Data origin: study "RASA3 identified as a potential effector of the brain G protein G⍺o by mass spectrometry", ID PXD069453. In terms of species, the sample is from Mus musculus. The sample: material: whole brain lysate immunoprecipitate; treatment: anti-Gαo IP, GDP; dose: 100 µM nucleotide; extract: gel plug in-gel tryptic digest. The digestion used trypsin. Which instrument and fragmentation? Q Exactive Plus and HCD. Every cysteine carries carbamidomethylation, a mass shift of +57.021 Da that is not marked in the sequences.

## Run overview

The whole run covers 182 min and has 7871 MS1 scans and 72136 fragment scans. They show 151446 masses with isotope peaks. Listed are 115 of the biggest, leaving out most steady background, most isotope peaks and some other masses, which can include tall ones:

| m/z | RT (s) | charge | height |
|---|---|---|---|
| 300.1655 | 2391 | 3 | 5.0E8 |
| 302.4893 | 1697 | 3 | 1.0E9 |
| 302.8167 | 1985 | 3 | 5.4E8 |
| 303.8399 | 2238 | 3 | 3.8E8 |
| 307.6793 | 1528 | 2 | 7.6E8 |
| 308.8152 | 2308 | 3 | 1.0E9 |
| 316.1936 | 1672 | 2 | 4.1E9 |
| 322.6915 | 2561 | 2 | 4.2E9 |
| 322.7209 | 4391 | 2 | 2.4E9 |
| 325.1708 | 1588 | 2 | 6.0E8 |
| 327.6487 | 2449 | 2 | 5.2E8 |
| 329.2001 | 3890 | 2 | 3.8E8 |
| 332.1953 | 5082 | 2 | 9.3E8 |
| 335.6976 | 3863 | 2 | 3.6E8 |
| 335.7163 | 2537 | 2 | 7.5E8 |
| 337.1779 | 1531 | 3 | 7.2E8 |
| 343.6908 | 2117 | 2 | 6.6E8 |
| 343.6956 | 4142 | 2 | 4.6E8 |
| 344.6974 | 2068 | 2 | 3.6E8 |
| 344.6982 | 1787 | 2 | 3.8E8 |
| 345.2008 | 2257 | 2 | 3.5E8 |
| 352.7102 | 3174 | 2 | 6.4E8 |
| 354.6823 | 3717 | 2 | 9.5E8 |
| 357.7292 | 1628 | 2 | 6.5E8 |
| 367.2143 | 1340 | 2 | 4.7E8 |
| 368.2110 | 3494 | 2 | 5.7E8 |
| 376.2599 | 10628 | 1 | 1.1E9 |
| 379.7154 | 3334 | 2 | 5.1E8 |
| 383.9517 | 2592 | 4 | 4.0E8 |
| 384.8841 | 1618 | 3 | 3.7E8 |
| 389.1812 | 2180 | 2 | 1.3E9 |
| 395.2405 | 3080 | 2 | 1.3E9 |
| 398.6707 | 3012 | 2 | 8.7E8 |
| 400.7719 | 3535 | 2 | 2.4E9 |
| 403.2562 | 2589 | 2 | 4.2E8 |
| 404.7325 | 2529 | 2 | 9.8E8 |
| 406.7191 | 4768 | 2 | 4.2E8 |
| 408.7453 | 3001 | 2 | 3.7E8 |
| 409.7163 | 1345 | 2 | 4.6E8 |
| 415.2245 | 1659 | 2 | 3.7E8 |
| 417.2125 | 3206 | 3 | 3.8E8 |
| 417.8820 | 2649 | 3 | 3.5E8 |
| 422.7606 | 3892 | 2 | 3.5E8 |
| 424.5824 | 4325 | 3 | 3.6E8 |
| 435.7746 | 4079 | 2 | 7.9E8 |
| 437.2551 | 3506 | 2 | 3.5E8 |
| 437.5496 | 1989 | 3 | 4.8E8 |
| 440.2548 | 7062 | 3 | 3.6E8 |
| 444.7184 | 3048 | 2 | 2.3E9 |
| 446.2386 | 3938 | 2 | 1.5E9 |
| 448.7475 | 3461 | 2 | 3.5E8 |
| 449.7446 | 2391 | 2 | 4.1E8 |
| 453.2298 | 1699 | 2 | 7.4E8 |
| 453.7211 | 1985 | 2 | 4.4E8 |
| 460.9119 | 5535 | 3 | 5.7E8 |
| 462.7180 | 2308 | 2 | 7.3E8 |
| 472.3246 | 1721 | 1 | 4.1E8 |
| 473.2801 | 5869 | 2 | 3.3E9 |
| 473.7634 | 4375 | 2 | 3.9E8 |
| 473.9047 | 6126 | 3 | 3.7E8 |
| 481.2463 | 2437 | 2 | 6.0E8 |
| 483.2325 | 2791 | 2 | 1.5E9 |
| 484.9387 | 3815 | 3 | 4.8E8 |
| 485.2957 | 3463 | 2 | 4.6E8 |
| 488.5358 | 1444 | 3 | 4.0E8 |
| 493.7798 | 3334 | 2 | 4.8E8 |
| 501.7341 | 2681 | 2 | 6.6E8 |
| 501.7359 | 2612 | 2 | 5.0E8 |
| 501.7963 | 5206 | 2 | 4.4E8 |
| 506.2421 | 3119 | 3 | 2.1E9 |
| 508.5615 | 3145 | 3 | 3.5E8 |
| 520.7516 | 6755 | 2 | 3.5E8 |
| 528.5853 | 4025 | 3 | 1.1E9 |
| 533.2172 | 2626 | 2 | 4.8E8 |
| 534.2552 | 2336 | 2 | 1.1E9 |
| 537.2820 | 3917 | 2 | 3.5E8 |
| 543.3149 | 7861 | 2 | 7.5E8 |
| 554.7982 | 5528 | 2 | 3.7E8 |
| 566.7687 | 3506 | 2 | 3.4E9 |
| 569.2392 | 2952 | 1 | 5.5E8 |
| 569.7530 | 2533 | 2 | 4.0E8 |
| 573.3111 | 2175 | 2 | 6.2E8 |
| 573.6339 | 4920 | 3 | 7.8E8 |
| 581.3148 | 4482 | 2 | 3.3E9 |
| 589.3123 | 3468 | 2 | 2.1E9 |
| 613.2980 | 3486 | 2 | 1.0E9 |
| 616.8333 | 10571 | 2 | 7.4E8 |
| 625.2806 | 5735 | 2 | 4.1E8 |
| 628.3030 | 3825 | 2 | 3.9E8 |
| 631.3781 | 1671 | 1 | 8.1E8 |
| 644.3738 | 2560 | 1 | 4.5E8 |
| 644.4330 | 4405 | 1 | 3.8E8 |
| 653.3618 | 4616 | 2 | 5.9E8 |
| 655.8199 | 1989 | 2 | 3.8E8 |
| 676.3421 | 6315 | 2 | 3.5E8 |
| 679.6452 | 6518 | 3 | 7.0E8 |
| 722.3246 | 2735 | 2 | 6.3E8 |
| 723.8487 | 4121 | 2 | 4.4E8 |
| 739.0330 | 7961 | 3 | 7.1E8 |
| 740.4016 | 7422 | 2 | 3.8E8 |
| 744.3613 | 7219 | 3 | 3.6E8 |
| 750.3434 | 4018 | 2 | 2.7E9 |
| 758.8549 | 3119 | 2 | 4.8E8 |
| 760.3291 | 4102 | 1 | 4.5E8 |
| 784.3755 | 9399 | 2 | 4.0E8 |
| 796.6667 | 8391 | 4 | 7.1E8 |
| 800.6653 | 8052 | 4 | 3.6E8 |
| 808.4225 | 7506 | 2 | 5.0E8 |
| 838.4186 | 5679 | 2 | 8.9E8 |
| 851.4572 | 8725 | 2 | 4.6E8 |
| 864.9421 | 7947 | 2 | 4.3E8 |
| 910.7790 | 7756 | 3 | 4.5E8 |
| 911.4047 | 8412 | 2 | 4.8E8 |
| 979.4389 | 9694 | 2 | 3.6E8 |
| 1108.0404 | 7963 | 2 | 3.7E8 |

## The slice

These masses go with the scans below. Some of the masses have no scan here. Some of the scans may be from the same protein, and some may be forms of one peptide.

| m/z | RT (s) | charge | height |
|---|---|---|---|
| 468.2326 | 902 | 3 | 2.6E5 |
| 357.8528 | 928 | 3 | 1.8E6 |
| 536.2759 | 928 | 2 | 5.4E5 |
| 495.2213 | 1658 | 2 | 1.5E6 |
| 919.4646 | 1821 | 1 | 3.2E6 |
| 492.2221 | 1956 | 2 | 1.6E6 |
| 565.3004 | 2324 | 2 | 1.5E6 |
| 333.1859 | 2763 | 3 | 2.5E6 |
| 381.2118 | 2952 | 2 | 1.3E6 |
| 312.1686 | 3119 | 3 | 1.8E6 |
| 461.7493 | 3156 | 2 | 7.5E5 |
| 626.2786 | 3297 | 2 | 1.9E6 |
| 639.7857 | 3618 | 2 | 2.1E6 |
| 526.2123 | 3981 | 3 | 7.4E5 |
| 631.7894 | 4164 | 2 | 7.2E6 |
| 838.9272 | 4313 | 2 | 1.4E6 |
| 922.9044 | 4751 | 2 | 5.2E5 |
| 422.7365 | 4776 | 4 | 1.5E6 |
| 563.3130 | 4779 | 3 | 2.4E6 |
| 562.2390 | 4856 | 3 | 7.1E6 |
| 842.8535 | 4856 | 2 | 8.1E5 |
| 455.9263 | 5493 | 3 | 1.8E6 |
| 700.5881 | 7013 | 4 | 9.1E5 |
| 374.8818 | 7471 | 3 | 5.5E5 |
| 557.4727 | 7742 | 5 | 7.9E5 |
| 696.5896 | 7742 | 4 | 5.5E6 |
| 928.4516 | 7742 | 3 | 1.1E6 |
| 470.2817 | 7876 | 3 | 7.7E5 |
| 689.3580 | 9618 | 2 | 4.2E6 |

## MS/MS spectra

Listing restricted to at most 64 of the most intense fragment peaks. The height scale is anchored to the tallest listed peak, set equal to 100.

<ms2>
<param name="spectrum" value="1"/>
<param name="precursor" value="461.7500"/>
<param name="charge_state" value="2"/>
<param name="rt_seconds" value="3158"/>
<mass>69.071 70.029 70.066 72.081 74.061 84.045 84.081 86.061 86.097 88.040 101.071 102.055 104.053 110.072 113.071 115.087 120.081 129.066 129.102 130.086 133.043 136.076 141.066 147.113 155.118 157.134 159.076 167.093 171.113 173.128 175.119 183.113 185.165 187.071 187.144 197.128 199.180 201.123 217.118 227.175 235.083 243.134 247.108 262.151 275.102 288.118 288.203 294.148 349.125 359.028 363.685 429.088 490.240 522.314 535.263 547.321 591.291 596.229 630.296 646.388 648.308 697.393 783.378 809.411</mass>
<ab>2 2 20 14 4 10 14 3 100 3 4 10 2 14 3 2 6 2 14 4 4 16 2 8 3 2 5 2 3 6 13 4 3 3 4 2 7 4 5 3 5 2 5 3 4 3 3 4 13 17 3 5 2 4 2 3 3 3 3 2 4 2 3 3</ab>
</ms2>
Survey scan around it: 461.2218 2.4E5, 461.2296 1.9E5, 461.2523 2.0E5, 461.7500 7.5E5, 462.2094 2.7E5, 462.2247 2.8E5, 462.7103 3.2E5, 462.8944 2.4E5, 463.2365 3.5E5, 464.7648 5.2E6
Putative peptide: LSESVLM(ox)K (confidence 0.95)
Protein: Serine/threonine-protein kinase BRSK1 (Brsk1, Q5RJI5) (or a close relative)
Ions assigned: 72.081: immonium V | 84.045: immonium E-H2O | 84.081: immonium K-NH3 | 86.097: immonium L/I | 102.055: immonium E | 104.053: immonium M | 129.102: y1-H2O | 130.086: y1-NH3 | 147.113: y1 | 173.128: a2 | 183.113: b2-H2O | 201.123: b2 | 294.148: y2 | 809.411: y7

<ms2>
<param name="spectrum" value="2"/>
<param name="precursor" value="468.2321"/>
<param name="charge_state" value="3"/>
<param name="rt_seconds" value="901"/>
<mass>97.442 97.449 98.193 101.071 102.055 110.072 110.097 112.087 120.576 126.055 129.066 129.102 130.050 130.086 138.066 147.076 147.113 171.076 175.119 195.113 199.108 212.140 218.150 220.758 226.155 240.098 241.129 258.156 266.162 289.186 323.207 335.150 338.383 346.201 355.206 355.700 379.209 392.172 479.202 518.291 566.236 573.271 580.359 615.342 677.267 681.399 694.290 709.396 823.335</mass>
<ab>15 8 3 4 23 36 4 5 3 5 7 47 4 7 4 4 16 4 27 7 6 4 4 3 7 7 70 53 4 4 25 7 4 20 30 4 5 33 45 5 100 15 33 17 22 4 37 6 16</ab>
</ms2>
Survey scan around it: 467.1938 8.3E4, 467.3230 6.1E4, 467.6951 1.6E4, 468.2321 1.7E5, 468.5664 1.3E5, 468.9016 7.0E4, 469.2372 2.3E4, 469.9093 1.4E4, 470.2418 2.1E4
Putative peptide: TRPPKEQSSGCR (confidence 0.99)
Protein: LIM domain only 7 (Lmo7, A0AAQ4VMW3)
Ions assigned: 101.071: immonium Q | 102.055: immonium E | 112.087: immonium R-NH3 | 120.576: b2-H2O^2 | 175.119: y1 | 195.113: internal-PP | 226.155: internal-PK | 241.129: b2-NH3 | 258.156: b2 | 323.207: internal-PPK | 335.150: y2 | 346.201: b6-H2O^2 | 355.206: b3 | 392.172: y3 | 479.202: y4 | 566.236: y5 | 573.271: y10^2 | 580.359: b5 | 677.267: y6-NH3 | 681.399: a6 | 694.290: y6 | 709.396: b6 | 823.335: y7

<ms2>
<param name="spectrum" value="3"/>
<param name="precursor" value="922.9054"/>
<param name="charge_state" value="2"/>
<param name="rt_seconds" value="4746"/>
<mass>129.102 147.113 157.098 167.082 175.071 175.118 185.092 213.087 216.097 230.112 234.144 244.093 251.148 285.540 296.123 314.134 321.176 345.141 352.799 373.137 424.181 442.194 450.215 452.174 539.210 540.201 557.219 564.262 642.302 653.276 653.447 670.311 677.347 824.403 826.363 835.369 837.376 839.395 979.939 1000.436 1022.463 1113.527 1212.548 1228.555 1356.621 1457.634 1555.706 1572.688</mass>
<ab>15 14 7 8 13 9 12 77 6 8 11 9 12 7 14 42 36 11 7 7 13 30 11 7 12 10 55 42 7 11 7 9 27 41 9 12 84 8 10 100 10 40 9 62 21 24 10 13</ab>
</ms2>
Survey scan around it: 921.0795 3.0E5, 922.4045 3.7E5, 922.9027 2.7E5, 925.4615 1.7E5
Putative peptide: unassigned

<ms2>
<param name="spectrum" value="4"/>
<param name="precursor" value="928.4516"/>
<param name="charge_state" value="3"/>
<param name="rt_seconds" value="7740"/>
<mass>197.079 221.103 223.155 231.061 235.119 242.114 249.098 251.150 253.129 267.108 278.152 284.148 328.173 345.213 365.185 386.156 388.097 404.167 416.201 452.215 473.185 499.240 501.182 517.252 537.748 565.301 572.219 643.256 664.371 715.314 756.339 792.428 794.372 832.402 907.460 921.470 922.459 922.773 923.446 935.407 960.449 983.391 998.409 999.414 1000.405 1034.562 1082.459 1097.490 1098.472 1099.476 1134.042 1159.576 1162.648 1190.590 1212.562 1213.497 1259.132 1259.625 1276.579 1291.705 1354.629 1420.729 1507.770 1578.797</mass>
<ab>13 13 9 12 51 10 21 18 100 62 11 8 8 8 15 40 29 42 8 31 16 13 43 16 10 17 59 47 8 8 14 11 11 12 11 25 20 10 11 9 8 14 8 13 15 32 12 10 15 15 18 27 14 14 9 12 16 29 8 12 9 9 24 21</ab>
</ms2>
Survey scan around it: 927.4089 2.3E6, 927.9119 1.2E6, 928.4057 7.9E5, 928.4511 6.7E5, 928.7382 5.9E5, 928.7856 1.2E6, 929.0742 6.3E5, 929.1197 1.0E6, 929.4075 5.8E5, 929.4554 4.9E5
Putative peptide: EHHLSEVQNMASEEKLEQVLSSMK (confidence 0.99)
Protein: Isocitrate dehydrogenase [NAD] subunit, mitochondrial (Idh3b, Q91VA7)
Ions assigned: 223.155: internal-HL-CO | 249.098: b2-H2O | 251.150: internal-HL | 267.108: b2 | 278.152: y2 | 365.185: y3 | 386.156: b3-H2O | 404.167: b3 | 452.215: y4 | 499.240: b4-H2O | 517.252: b4 | 537.748: b9^2 | 565.301: y5 | 664.371: y6 | 715.314: b6-H2O | 792.428: y7 | 832.402: b7 | 921.470: y8 | 922.459: precursor-H2O^3 | 922.773: precursor-NH3^3 | 960.449: b8 | 1034.562: y9 | 1134.042: y20^2 | 1162.648: y10 | 1190.590: y21^2 | 1259.132: y22^2 | 1259.625: y22^2 M+1 | 1276.579: b11 | 1291.705: y11 | 1420.729: y12 | 1507.770: y13 | 1578.797: y14

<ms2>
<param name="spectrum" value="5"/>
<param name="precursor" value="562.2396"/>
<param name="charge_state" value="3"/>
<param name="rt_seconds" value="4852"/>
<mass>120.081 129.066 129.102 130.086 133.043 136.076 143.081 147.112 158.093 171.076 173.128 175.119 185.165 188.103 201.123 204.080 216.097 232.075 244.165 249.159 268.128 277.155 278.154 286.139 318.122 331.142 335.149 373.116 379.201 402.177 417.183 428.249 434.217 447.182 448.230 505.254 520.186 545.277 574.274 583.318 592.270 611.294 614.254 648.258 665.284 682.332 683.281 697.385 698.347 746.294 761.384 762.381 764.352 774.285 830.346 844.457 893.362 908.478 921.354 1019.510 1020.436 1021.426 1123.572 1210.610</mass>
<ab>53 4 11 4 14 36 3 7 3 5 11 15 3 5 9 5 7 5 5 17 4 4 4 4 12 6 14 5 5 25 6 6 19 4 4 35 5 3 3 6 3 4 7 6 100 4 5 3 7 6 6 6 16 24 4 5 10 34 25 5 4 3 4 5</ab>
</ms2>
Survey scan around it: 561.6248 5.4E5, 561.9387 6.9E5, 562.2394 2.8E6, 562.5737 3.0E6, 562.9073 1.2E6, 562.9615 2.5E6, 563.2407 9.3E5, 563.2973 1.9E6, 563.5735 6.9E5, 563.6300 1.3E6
Putative peptide: TYHPDCFVCAVCR (confidence 0.99)
Protein: Actin-binding LIM protein 2 (Ablim2, Q8BL65)
Ions assigned: 120.081: immonium F | 133.043: immonium C(cam) | 136.076: immonium Y | 158.093: y1-NH3 | 175.119: y1 | 204.080: internal-CA-CO | 232.075: internal-CA | 318.122: y2-NH3 | 331.142: internal-VCA | 335.149: y2 | 373.116: internal-PDC | 402.177: b3 | 434.217: y3 | 505.254: y4 | 520.186: internal-PDCF | 614.254: b5 | 648.258: y5-NH3 | 665.284: y5 | 746.294: a6 | 764.352: y6 | 774.285: b6 | 893.362: a7 | 921.354: b7
Probably co-isolated: IYSLSSQPIDHEGIK (3+), giving 147.112: y1 | 277.155: b2 | 583.318: y5 | 698.347: y6 | 908.478: y8 | 1123.572: y10 | 1210.610: y11

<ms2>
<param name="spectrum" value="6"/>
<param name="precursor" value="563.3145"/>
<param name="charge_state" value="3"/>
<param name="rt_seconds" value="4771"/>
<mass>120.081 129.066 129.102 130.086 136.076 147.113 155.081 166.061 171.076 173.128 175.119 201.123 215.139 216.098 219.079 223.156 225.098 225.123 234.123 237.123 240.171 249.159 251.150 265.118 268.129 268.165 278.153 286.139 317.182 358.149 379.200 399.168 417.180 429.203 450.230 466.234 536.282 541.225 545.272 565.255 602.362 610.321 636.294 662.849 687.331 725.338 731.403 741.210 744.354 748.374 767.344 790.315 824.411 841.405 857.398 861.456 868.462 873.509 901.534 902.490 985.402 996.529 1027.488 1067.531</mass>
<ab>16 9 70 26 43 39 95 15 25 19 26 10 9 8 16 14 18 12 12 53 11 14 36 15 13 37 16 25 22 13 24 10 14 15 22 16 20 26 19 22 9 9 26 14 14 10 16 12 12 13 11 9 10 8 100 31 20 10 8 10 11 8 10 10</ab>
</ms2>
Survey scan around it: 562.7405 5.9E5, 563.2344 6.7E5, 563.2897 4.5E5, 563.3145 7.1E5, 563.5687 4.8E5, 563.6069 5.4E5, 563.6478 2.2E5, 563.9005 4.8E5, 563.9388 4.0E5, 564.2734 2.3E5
Putative peptide: LHISQLQHENSILR (confidence 0.90)
Protein: Dynactin subunit 1 (Dctn1, O08788)
Ions assigned: 175.119: y1 | 223.156: a2 | 251.150: b2 | 602.362: y5 | 662.849: y11^2 | 731.403: y6 | 868.462: y7 | 996.529: y8

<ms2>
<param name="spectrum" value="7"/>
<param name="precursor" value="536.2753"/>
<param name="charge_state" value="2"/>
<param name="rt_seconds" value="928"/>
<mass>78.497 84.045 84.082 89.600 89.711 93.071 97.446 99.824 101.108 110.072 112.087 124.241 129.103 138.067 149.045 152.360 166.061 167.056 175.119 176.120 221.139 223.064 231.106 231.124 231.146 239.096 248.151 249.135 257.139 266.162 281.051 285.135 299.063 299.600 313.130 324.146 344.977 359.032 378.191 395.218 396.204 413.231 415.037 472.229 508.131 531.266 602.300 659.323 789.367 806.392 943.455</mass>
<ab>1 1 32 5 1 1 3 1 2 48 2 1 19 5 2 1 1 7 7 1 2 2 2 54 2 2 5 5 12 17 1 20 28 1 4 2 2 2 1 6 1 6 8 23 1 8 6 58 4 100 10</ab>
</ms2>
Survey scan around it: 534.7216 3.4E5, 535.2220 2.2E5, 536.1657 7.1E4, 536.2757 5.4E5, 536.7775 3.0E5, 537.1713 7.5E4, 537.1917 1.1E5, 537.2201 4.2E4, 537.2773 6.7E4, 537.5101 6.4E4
Putative peptide: KHFGAGGNQR (confidence 0.99)
Protein: Vacuolar protein sorting-associated protein 35 (Vps35, Q9EQH3)
Ions assigned: 84.045: immonium Q-NH3 | 84.082: immonium K-NH3 | 101.108: a1 | 110.072: immonium H | 112.087: immonium R-NH3 | 175.119: y1 | 248.151: b2-H2O | 249.135: b2-NH3 | 257.139: internal-HF-CO | 266.162: b2 | 285.135: internal-HF | 395.218: b3-H2O | 396.204: b3-NH3 | 413.231: b3 | 472.229: y9^2 | 531.266: y5 | 602.300: y6 | 659.323: y7 | 789.367: y8-NH3 | 806.392: y8 | 943.455: y9

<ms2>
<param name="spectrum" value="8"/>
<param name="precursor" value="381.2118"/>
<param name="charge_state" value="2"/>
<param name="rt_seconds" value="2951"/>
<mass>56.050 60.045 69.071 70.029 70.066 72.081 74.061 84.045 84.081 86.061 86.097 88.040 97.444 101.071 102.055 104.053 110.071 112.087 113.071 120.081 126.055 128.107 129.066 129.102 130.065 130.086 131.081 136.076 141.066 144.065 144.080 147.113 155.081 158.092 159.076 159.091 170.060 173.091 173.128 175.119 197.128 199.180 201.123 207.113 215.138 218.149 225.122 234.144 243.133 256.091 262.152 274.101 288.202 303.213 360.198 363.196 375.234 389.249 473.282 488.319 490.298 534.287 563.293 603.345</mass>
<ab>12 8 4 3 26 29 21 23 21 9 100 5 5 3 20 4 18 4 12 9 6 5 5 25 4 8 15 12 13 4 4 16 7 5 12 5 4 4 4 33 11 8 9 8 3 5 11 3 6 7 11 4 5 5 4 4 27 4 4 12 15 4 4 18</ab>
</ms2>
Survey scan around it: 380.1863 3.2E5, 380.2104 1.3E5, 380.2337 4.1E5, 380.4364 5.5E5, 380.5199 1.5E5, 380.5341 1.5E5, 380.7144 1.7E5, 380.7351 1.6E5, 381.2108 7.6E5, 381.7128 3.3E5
Putative peptide: GTDLLSR (confidence 0.60); alternatively TGDLISR (confidence 0.20); alternatively something else (confidence 0.20)
Ions assigned, assuming the first: 60.045: immonium S | 74.061: immonium T | 86.097: immonium L/I | 88.040: immonium D | 112.087: immonium R-NH3 | 131.081: a2 | 141.066: b2-H2O | 158.092: y1-NH3 | 159.076: b2 | 175.119: y1 | 256.091: b3-H2O | 262.152: y2 | 274.101: b3 | 375.234: y3 | 488.319: y4 | 603.345: y5

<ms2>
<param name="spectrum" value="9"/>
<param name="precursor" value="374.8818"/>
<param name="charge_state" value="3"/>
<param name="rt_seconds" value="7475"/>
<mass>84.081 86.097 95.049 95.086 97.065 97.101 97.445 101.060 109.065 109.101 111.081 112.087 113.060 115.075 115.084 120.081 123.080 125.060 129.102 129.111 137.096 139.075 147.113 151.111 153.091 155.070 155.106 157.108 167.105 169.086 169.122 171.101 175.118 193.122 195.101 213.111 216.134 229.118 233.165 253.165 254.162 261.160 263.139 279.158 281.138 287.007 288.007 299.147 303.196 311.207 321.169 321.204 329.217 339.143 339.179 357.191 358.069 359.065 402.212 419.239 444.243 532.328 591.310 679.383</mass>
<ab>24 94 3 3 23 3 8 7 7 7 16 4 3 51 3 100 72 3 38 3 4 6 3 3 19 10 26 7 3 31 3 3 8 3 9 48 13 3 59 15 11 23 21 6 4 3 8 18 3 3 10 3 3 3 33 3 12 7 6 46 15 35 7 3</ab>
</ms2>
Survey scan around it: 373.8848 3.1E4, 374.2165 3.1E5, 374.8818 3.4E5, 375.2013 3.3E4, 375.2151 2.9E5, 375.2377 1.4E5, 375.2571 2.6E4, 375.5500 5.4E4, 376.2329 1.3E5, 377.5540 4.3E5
Putative peptide: SKLDFLRPF (confidence 0.99)
Protein: Proteasome subunit beta type-7 (Psmb7, P70195)
Ions assigned: 84.081: immonium K-NH3 | 86.097: immonium L/I | 112.087: immonium R-NH3 | 120.081: immonium F | 216.134: b2 | 263.139: y2 | 311.207: b3-H2O | 329.217: b3 | 402.212: y3-NH3 | 419.239: y3 | 444.243: b4 | 532.328: y4 | 591.310: b5 | 679.383: y5

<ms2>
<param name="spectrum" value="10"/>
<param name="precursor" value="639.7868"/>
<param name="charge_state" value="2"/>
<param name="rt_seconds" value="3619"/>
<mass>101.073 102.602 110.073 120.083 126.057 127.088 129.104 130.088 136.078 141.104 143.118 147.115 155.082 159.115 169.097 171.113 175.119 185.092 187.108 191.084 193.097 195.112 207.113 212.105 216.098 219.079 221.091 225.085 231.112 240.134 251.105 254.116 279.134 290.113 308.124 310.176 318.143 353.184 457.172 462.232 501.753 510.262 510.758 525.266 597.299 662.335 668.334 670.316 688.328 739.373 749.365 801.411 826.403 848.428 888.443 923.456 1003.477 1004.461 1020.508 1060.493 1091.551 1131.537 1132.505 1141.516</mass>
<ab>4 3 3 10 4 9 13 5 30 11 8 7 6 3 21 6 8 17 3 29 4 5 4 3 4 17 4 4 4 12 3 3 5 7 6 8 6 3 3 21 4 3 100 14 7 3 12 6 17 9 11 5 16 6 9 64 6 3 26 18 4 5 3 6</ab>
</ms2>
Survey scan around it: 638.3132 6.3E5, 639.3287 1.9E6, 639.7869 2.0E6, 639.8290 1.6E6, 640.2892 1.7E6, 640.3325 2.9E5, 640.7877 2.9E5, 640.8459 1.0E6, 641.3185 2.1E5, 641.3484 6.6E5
Putative peptide: M(ox)AGDSLYSQYK (confidence 0.99)
Protein: a variant or close relative of Actin-binding LIM protein 2 (Ablim2, Q8BL65)
Ions assigned: 130.088: y1-NH3 | 136.078: immonium Y | 147.115: y1 | 155.082: b2-CH4SO | 191.084: a2 | 212.105: b3-CH4SO | 219.079: b2 | 310.176: y2 | 525.266: y4 | 670.316: y5-H2O | 688.328: y5 | 801.411: y6 | 888.443: y7 | 1003.477: y8 | 1060.493: y9 | 1131.537: y10
Probably co-isolated: VSAPPSAASTFSR (2+), giving 175.119: y1 | 187.108: b2 | 597.299: y5 | 668.334: y6 | 739.373: y7 | 826.403: y8 | 923.456: y9 | 1020.508: y10 | 1091.551: y11

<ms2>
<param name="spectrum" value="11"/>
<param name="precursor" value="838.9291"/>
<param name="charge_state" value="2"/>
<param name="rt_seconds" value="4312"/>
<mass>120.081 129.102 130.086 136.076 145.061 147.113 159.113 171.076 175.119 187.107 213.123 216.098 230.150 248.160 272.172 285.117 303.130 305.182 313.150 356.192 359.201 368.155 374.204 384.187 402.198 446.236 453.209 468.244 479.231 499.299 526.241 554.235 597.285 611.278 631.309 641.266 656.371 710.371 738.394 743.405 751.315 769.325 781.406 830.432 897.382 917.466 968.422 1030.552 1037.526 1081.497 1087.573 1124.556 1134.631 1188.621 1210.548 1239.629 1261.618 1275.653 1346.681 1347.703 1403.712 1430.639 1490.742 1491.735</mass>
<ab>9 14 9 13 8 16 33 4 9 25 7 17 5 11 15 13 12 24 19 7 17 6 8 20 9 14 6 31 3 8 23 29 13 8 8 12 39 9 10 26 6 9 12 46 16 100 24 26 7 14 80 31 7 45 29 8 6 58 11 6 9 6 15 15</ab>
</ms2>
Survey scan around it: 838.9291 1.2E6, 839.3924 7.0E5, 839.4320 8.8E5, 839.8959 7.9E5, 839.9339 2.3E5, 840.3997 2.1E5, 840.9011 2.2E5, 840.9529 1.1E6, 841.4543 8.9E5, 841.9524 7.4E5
Putative peptide: SVSGASTGLSSSPLSSPR (confidence 0.99)
Protein: Serine/threonine-protein kinase BRSK1 (Brsk1, Q5RJI5)
Ions assigned: 145.061: internal-SG | 159.113: a2 | 175.119: y1 | 187.107: b2 | 216.098: internal-SGA | 272.172: y2 | 303.130: internal-SGAS | 313.150: b4-H2O | 359.201: y3 | 374.204: a5 | 384.187: b5-H2O | 402.198: b5 | 446.236: y4 | 656.371: y6 | 743.405: y7 | 830.432: y8 | 917.466: y9 | 1030.552: y10 | 1087.573: y11 | 1188.621: y12 | 1275.653: y13 | 1346.681: y14 | 1403.712: y15 | 1490.742: y16 | 1491.735: y16 M+1

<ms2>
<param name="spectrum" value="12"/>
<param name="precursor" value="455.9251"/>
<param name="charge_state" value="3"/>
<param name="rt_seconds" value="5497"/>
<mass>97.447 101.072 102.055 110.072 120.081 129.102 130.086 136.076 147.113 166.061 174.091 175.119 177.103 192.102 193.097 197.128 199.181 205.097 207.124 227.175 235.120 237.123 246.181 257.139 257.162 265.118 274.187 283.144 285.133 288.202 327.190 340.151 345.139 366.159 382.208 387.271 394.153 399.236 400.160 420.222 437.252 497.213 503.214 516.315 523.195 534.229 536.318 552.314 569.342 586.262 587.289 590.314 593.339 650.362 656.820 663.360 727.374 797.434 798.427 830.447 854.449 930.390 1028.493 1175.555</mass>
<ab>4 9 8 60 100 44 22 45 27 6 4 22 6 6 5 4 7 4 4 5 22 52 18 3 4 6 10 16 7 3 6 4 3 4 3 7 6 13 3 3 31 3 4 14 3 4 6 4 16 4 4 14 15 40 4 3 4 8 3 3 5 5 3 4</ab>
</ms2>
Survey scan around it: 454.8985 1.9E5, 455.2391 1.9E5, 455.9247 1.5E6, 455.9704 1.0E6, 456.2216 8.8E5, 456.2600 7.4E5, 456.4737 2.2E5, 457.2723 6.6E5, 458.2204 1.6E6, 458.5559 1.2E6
Putative peptide: KAAQLGFGGVYVR (confidence 0.99)
Protein: Isobutyryl-CoA dehydrogenase, mitochondrial (Acad8, Q9D7B6)
Ions assigned: 101.072: immonium Q | 120.081: immonium F | 136.076: immonium Y | 175.119: y1 | 177.103: internal-GF-CO | 205.097: internal-GF | 257.162: y2-NH3 | 274.187: y2 | 382.208: b4-NH3 | 399.236: b4 | 420.222: y3-NH3 | 437.252: y3 | 536.318: y4 | 552.314: b6-NH3 | 569.342: b6 | 593.339: y5 | 650.362: y6 | 797.434: y7 | 830.447: b9 | 854.449: y8

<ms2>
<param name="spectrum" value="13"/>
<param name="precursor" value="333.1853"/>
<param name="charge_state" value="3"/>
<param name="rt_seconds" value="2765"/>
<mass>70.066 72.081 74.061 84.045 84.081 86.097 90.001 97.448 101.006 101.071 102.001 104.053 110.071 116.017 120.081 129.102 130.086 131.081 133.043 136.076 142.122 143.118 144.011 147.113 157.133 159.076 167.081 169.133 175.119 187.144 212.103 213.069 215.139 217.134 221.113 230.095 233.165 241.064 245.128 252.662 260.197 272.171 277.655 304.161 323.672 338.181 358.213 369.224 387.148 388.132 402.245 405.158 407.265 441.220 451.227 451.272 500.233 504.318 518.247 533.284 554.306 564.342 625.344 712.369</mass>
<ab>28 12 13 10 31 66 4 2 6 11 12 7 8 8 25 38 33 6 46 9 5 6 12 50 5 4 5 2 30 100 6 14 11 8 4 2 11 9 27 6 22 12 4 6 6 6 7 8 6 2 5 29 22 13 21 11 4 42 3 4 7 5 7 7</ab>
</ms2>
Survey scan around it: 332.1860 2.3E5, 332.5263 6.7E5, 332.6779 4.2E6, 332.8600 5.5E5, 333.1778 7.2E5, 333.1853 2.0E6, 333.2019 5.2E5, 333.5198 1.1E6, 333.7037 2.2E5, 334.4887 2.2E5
Putative peptide: TLASALHER (confidence 0.99)
Protein: 2-hydroxyacylsphingosine 1-beta-galactosyltransferase (Ugt8, Q64676)
Ions assigned: 74.061: a1 | 84.045: immonium E-H2O | 86.097: immonium L/I | 110.071: immonium H | 175.119: y1 | 187.144: a2 | 215.139: b2 | 221.113: y3^2 | 277.655: y4^2 | 304.161: y2 | 441.220: y3 | 451.227: internal-ALHE | 554.306: y4 | 625.344: y5 | 712.369: y6

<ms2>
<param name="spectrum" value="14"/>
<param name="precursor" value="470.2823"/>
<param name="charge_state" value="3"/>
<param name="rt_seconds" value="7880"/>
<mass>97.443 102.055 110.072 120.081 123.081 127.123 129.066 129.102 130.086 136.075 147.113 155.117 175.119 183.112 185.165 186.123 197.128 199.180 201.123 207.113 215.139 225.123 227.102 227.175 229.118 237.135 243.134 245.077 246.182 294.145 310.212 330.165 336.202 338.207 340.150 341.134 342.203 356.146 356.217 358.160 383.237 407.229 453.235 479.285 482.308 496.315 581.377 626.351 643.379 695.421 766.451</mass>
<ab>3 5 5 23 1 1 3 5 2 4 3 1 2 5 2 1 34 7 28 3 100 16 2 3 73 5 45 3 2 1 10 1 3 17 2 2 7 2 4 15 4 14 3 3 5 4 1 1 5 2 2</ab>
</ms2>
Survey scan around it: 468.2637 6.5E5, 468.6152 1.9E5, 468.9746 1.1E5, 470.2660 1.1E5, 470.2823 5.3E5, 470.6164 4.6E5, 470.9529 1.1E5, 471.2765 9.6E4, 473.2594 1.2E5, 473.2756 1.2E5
Putative peptide: (+26)-KLDLFANVVHVK (confidence 0.35); alternatively something else (confidence 0.65)
Protein: Isocitrate dehydrogenase [NAD] subunit, mitochondrial (Idh3b, Q91VA7), if the peptide is right
Ions assigned: 110.072: immonium H | 120.081: immonium F | 127.123: a1 | 129.102: y1-H2O | 130.086: y1-NH3 | 147.113: y1 | 155.117: b1 | 183.112: b3-H2O^2 | 246.182: y2 | 383.237: y3 | 479.285: b4-NH3 | 482.308: y4 | 496.315: b4 | 581.377: y5 | 626.351: b5-NH3 | 643.379: b5 | 695.421: y6 | 766.451: y7

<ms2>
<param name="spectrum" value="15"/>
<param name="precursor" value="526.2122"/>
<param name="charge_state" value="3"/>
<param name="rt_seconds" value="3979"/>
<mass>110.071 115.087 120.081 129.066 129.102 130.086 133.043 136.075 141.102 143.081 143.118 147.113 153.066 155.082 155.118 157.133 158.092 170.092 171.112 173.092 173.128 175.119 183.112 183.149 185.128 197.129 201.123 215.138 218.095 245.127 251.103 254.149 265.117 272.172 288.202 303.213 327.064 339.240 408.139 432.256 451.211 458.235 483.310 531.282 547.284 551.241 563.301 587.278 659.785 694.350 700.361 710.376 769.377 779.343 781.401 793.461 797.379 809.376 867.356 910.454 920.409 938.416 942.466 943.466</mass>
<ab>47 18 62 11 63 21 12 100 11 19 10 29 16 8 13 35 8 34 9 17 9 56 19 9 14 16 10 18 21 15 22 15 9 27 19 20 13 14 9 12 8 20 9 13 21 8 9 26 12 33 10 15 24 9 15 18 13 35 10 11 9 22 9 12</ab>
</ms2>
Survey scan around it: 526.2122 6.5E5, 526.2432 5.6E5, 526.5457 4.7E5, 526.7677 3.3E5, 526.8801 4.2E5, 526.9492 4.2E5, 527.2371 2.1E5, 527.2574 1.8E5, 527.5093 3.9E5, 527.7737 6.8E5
Putative peptide: NMDDYEDFDEKR (confidence 0.99)
Protein: G-protein coupled receptor-associated protein LMBRD2 (Lmbrd2, Q8C561)
Ions assigned: 120.081: immonium F | 136.075: immonium Y | 158.092: y1-NH3 | 175.119: y1 | 218.095: a2 | 303.213: y2 | 408.139: internal-DYE | 432.256: y3 | 547.284: y4 | 551.241: y8^2 | 694.350: y5 | 809.376: y6 | 920.409: y7-H2O | 938.416: y7

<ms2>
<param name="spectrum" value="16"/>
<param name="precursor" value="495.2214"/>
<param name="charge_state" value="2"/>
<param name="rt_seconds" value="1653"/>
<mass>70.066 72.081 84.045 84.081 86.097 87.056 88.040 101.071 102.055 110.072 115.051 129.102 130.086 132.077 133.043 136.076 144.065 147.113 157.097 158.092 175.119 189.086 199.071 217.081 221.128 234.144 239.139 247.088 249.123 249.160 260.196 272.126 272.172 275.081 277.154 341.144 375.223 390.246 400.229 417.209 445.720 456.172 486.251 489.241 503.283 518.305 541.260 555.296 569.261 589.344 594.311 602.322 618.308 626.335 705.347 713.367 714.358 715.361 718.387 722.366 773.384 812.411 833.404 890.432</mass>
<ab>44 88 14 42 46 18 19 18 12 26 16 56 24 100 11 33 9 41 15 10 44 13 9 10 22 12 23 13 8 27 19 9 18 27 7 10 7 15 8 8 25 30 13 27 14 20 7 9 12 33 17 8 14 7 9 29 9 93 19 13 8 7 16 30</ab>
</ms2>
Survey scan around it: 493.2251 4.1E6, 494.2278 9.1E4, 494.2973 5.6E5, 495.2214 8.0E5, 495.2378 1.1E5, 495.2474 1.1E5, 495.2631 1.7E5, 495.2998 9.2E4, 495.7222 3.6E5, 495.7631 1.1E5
Putative peptide: NCPDQDLK (confidence 0.99)
Protein: Calcium-dependent secretion activator 1 (Cadps, Q80TJ1)
Ions assigned: 70.066: immonium P | 84.045: immonium Q-NH3 | 84.081: immonium K-NH3 | 86.097: immonium L/I | 87.056: a1 | 88.040: immonium D | 101.071: immonium Q | 129.102: y1-H2O | 130.086: y1-NH3 | 133.043: immonium C(cam) | 147.113: y1 | 247.088: a2 | 260.196: y2 | 275.081: b2 | 341.144: internal-PDQ | 375.223: y3 | 456.172: internal-PDQD | 486.251: y4-NH3 | 503.283: y4 | 618.308: y5 | 715.361: y6

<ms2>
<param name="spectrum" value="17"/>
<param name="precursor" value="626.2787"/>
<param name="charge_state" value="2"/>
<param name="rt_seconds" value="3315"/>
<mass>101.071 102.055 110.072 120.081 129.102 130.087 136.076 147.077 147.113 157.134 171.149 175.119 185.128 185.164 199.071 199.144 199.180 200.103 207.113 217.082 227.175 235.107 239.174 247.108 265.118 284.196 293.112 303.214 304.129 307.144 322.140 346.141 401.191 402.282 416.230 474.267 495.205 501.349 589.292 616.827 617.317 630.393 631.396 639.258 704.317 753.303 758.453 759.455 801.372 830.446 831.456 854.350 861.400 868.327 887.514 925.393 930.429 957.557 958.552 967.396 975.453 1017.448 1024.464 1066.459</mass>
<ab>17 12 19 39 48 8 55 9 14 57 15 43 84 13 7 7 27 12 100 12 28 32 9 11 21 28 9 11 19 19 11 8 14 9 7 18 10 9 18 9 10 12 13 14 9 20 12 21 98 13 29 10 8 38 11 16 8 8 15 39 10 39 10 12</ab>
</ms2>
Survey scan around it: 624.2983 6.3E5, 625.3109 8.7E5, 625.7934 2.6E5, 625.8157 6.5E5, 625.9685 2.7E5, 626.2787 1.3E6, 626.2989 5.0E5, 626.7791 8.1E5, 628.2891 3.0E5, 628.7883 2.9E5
Putative peptide: SFSEPDDAVER (confidence 0.99)
Protein: LIM domain only 7 (Lmo7, A0AAQ4VMW3)
Ions assigned: 102.055: immonium E | 120.081: immonium F | 175.119: y1 | 207.113: a2 | 235.107: b2 | 304.129: b3-H2O | 322.140: b3 | 401.191: y7^2 | 474.267: y4 | 589.292: y5 | 704.317: y6 | 801.372: y7 | 1017.448: y9

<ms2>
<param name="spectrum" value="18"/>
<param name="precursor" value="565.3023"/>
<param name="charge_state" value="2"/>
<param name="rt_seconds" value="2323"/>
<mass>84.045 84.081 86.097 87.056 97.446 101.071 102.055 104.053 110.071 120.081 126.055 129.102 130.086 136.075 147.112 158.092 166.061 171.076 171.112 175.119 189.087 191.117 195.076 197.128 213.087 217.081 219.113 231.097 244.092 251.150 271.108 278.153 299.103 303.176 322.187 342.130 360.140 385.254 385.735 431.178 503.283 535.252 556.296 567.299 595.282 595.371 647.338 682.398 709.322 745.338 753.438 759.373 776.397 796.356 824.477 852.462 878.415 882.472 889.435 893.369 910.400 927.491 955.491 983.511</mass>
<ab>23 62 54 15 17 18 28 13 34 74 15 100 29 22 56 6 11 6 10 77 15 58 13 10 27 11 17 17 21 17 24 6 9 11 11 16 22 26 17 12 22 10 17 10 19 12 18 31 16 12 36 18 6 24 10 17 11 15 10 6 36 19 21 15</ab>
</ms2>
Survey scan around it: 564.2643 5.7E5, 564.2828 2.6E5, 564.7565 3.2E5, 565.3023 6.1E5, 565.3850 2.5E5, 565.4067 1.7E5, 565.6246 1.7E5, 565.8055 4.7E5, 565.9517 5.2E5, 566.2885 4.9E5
Putative peptide: (ac)-STEASARPLR (confidence 0.75); alternatively something else (confidence 0.25)
Protein: Dynactin subunit 1 (Dctn1, O08788), if the peptide is right
Ions assigned: 84.045: immonium E-H2O | 86.097: immonium L/I | 102.055: a1 | 158.092: y1-NH3 | 175.119: y1 | 213.087: b2-H2O | 231.097: b2 | 342.130: b3-H2O | 360.140: b3 | 385.254: y3 | 385.735: y7^2 | 431.178: b4 | 556.296: precursor-H2O^2 | 595.371: y5-NH3 | 682.398: y6-NH3 | 745.338: b7 | 753.438: y7-NH3 | 882.472: y8-NH3 | 927.491: a9 | 955.491: b9 | 983.511: y9-NH3

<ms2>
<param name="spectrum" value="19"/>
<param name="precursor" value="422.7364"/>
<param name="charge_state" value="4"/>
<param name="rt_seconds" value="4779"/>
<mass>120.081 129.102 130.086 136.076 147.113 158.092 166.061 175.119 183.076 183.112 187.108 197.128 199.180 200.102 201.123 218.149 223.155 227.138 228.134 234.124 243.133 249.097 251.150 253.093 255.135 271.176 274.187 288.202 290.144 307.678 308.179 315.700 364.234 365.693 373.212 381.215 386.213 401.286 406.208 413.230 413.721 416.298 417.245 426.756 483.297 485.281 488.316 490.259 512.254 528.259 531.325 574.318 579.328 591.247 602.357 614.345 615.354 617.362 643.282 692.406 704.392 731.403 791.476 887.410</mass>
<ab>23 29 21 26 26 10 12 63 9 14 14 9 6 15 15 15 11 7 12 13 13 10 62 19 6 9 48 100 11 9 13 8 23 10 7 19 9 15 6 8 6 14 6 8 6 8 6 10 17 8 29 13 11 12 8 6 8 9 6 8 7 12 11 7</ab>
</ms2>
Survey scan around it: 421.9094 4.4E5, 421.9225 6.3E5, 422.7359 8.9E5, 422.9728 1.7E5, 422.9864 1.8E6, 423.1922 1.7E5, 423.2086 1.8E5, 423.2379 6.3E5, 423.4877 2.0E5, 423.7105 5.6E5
Same neutral mass as scan 6, at another charge and at about the same time. Shared peaks include that scan's b2, y1, y5 and y6.
Putative peptide: LHISQLQHENSILR (confidence 0.99)
Protein: Dynactin subunit 1 (Dctn1, O08788)
Ions assigned: 158.092: y1-NH3 | 175.119: y1 | 223.155: a2 | 251.150: b2 | 271.176: y2-NH3 | 288.202: y2 | 364.234: b3 | 401.286: y3 | 413.230: y10^3 | 488.316: y4 | 579.328: b5 | 602.357: y5 | 692.406: b6 | 731.403: y6

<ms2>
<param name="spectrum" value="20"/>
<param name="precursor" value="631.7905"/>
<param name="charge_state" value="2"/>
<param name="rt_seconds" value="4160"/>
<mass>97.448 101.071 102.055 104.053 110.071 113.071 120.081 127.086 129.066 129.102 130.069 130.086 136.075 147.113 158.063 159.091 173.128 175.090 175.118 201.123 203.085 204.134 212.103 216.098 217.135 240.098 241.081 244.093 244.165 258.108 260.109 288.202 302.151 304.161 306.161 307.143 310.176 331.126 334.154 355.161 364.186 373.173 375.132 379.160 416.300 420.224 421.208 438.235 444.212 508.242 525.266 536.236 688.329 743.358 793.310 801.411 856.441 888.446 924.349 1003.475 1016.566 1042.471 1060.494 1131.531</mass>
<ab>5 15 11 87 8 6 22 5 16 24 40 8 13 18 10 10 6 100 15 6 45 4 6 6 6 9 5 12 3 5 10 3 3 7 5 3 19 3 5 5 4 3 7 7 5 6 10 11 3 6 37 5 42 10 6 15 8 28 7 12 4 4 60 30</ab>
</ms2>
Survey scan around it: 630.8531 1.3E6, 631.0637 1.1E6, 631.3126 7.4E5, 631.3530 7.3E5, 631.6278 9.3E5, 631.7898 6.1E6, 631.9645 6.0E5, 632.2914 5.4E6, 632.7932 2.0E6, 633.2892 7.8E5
Relative to scan 10, this peptide measures about 15.99 Da lighter. Shared peaks include that scan's y2, y4, y5, y6, y7, y8, y9 and y10. Moved by the same mass: that scan's b2 to 203.085.
Putative peptide: MAGDSLYSQYK (confidence 0.99)
Protein: a variant or close relative of Actin-binding LIM protein 2 (Ablim2, Q8BL65)
Ions assigned: 101.071: immonium Q | 104.053: immonium M | 129.066: internal-AG | 129.102: y1-H2O | 130.086: y1-NH3 | 136.075: immonium Y | 147.113: y1 | 173.128: internal-SL-CO | 175.090: a2 | 201.123: internal-SL | 203.085: b2 | 216.098: internal-SQ | 244.093: internal-AGD | 260.109: b3 | 310.176: y2 | 331.126: internal-AGDS | 364.186: internal-SLY | 373.173: internal-GDSL | 375.132: b4 | 379.160: internal-YSQ | 420.224: y3-H2O | 421.208: y3-NH3 | 438.235: y3 | 508.242: y4-NH3 | 525.266: y4 | 688.329: y5 | 801.411: y6 | 888.446: y7 | 1003.475: y8 | 1060.494: y9 | 1131.531: y10

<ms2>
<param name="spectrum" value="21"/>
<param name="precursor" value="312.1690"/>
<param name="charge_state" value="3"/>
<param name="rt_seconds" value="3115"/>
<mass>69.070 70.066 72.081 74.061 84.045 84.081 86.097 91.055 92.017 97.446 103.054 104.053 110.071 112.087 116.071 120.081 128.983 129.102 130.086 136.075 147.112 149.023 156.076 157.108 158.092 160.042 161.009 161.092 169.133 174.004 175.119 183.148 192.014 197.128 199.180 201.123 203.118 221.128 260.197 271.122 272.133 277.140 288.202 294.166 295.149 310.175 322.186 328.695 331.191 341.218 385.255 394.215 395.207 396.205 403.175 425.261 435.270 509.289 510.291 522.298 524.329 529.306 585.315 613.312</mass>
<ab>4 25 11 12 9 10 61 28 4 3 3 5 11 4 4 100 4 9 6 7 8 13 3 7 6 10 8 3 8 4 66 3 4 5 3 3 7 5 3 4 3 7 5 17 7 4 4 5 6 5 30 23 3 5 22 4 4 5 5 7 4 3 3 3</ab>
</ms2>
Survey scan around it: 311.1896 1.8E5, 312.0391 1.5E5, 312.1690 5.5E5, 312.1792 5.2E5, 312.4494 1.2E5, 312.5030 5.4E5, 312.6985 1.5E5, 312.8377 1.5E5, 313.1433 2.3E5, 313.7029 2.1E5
Putative peptide: FMRDPIR (confidence 0.99)
Protein: Eukaryotic initiation factor 4A-I (Eif4a1, P60843) (or a close relative)
Ions assigned: 70.066: immonium P | 86.097: immonium L/I | 104.053: immonium M | 112.087: immonium R-NH3 | 120.081: immonium F | 157.108: y1-H2O | 158.092: y1-NH3 | 175.119: y1 | 272.133: internal-RD | 288.202: y2 | 328.695: y5^2 | 385.255: y3 | 394.215: y6^2 | 403.175: internal-MRD

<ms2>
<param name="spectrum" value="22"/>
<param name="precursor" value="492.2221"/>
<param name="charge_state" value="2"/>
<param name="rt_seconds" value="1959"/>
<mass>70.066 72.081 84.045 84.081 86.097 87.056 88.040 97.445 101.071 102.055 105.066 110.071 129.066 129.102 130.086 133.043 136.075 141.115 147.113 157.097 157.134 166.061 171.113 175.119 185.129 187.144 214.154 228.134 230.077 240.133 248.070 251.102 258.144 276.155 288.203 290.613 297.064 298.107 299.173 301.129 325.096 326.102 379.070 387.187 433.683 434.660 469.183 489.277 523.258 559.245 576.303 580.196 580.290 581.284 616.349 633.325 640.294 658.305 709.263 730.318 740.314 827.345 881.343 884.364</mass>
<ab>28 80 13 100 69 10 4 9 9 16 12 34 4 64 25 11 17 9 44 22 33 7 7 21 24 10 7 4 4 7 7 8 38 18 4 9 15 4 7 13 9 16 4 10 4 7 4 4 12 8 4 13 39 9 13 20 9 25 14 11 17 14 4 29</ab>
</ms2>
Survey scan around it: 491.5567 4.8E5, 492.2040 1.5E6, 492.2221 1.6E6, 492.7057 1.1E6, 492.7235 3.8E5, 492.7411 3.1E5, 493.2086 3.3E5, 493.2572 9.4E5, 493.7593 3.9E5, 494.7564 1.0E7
Putative peptide: VGSCGFNSR (confidence 0.99)
Protein: Long-chain fatty acid transport protein 1 (Slc27a1, Q60714)
Ions assigned: 72.081: immonium V | 87.056: immonium N | 129.102: a2 | 133.043: immonium C(cam) | 157.097: b2 | 175.119: y1 | 433.683: y8-H2O^2 | 523.258: y4 | 580.290: y5 | 740.314: y6 | 827.345: y7 | 884.364: y8

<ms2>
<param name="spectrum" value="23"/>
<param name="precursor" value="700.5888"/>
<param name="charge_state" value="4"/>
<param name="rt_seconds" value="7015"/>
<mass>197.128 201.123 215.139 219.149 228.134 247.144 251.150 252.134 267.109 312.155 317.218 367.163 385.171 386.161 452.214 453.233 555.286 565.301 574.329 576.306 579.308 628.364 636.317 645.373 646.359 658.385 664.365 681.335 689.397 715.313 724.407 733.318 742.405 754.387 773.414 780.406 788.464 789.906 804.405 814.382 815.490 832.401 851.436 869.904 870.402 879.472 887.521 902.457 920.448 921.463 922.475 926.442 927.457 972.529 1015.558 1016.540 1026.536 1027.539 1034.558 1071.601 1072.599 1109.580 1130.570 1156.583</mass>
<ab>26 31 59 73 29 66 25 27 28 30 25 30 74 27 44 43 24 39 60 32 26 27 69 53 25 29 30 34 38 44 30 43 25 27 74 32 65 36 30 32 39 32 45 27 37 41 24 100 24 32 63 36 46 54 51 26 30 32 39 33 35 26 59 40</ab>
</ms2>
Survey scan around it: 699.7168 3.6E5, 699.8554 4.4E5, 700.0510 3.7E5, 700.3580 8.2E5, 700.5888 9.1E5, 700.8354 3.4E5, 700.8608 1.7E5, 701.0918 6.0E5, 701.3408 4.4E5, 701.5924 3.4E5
Relative to scan 4, the neutral mass is about 15.99 Da heavier. Shared peaks include scan 4's b2, b7, y4, y5, y6, y8 and y9.
Putative peptide: EHHLSEVQNM(ox)ASEEKLEQVLSSMK (confidence 0.99)
Protein: Isocitrate dehydrogenase [NAD] subunit, mitochondrial (Idh3b, Q91VA7)
Ions assigned: 267.109: b2 | 367.163: b6^2 | 386.161: b3-H2O | 452.214: y4 | 565.301: y5 | 646.359: y11^2 | 664.365: y6 | 715.313: b6-H2O | 733.318: b6 | 754.387: y13^2 | 789.906: y14^2 | 804.405: a7 | 814.382: b7-H2O | 832.401: b7 | 920.448: y16^2 | 921.463: y8 | 1016.540: y9-H2O | 1034.558: y9

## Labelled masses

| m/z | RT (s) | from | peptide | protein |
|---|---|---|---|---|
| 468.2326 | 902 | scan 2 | TRPPKEQSSGCR | Lmo7 |
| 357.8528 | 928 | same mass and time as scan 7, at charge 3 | KHFGAGGNQR | Vps35 |
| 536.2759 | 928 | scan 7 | KHFGAGGNQR | Vps35 |
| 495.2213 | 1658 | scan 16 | NCPDQDLK | Cadps |
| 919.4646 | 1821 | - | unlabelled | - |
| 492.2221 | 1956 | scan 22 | VGSCGFNSR | Slc27a1 |
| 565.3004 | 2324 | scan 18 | (ac)-STEASARPLR (uncertain) | Dctn1, if the peptide is right |
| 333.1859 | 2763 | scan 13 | TLASALHER | Ugt8 |
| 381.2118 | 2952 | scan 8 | GTDLLSR (uncertain) | - |
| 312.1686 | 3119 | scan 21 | FMRDPIR | Eif4a1 (or a close relative) |
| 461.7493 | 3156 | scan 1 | LSESVLM(ox)K | Brsk1 (or a close relative) |
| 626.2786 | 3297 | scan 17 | SFSEPDDAVER | Lmo7 |
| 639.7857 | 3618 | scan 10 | M(ox)AGDSLYSQYK | a variant or close relative of Ablim2 |
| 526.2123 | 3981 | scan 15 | NMDDYEDFDEKR | Lmbrd2 |
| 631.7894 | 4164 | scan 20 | MAGDSLYSQYK | a variant or close relative of Ablim2 |
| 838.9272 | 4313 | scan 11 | SVSGASTGLSSSPLSSPR | Brsk1 |
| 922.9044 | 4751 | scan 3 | unlabelled | - |
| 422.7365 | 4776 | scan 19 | LHISQLQHENSILR | Dctn1 |
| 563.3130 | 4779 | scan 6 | LHISQLQHENSILR | Dctn1 |
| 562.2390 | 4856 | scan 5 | TYHPDCFVCAVCR | Ablim2 |
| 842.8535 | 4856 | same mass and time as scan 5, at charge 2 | TYHPDCFVCAVCR | Ablim2 |
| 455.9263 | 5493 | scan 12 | KAAQLGFGGVYVR | Acad8 |
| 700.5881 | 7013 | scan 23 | EHHLSEVQNM(ox)ASEEKLEQVLSSMK | Idh3b |
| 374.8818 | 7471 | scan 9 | SKLDFLRPF | Psmb7 |
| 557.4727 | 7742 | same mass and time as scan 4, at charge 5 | EHHLSEVQNMASEEKLEQVLSSMK | Idh3b |
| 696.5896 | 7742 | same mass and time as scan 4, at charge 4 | EHHLSEVQNMASEEKLEQVLSSMK | Idh3b |
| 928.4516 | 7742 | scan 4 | EHHLSEVQNMASEEKLEQVLSSMK | Idh3b |
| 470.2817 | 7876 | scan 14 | (+26)-KLDLFANVVHVK (only a guess) | Idh3b, if the peptide is right |
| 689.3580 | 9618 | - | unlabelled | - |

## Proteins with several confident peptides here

- Scans 1 and 11: 2 peptides of Serine/threonine-protein kinase BRSK1 (Brsk1, Q5RJI5). These scans cover residues 70-77 and 432-449 of its 778 residues. 1 of the peptides could also come from a close relative.
- Scans 2 and 17: 2 peptides of LIM domain only 7 (Lmo7, A0AAQ4VMW3). These scans cover residues 486-496 and 564-575 of its 1713 residues.
- Scans 5, 10 and 20: 2 peptides of Actin-binding LIM protein 2 (Ablim2, Q8BL65) or of its close relatives.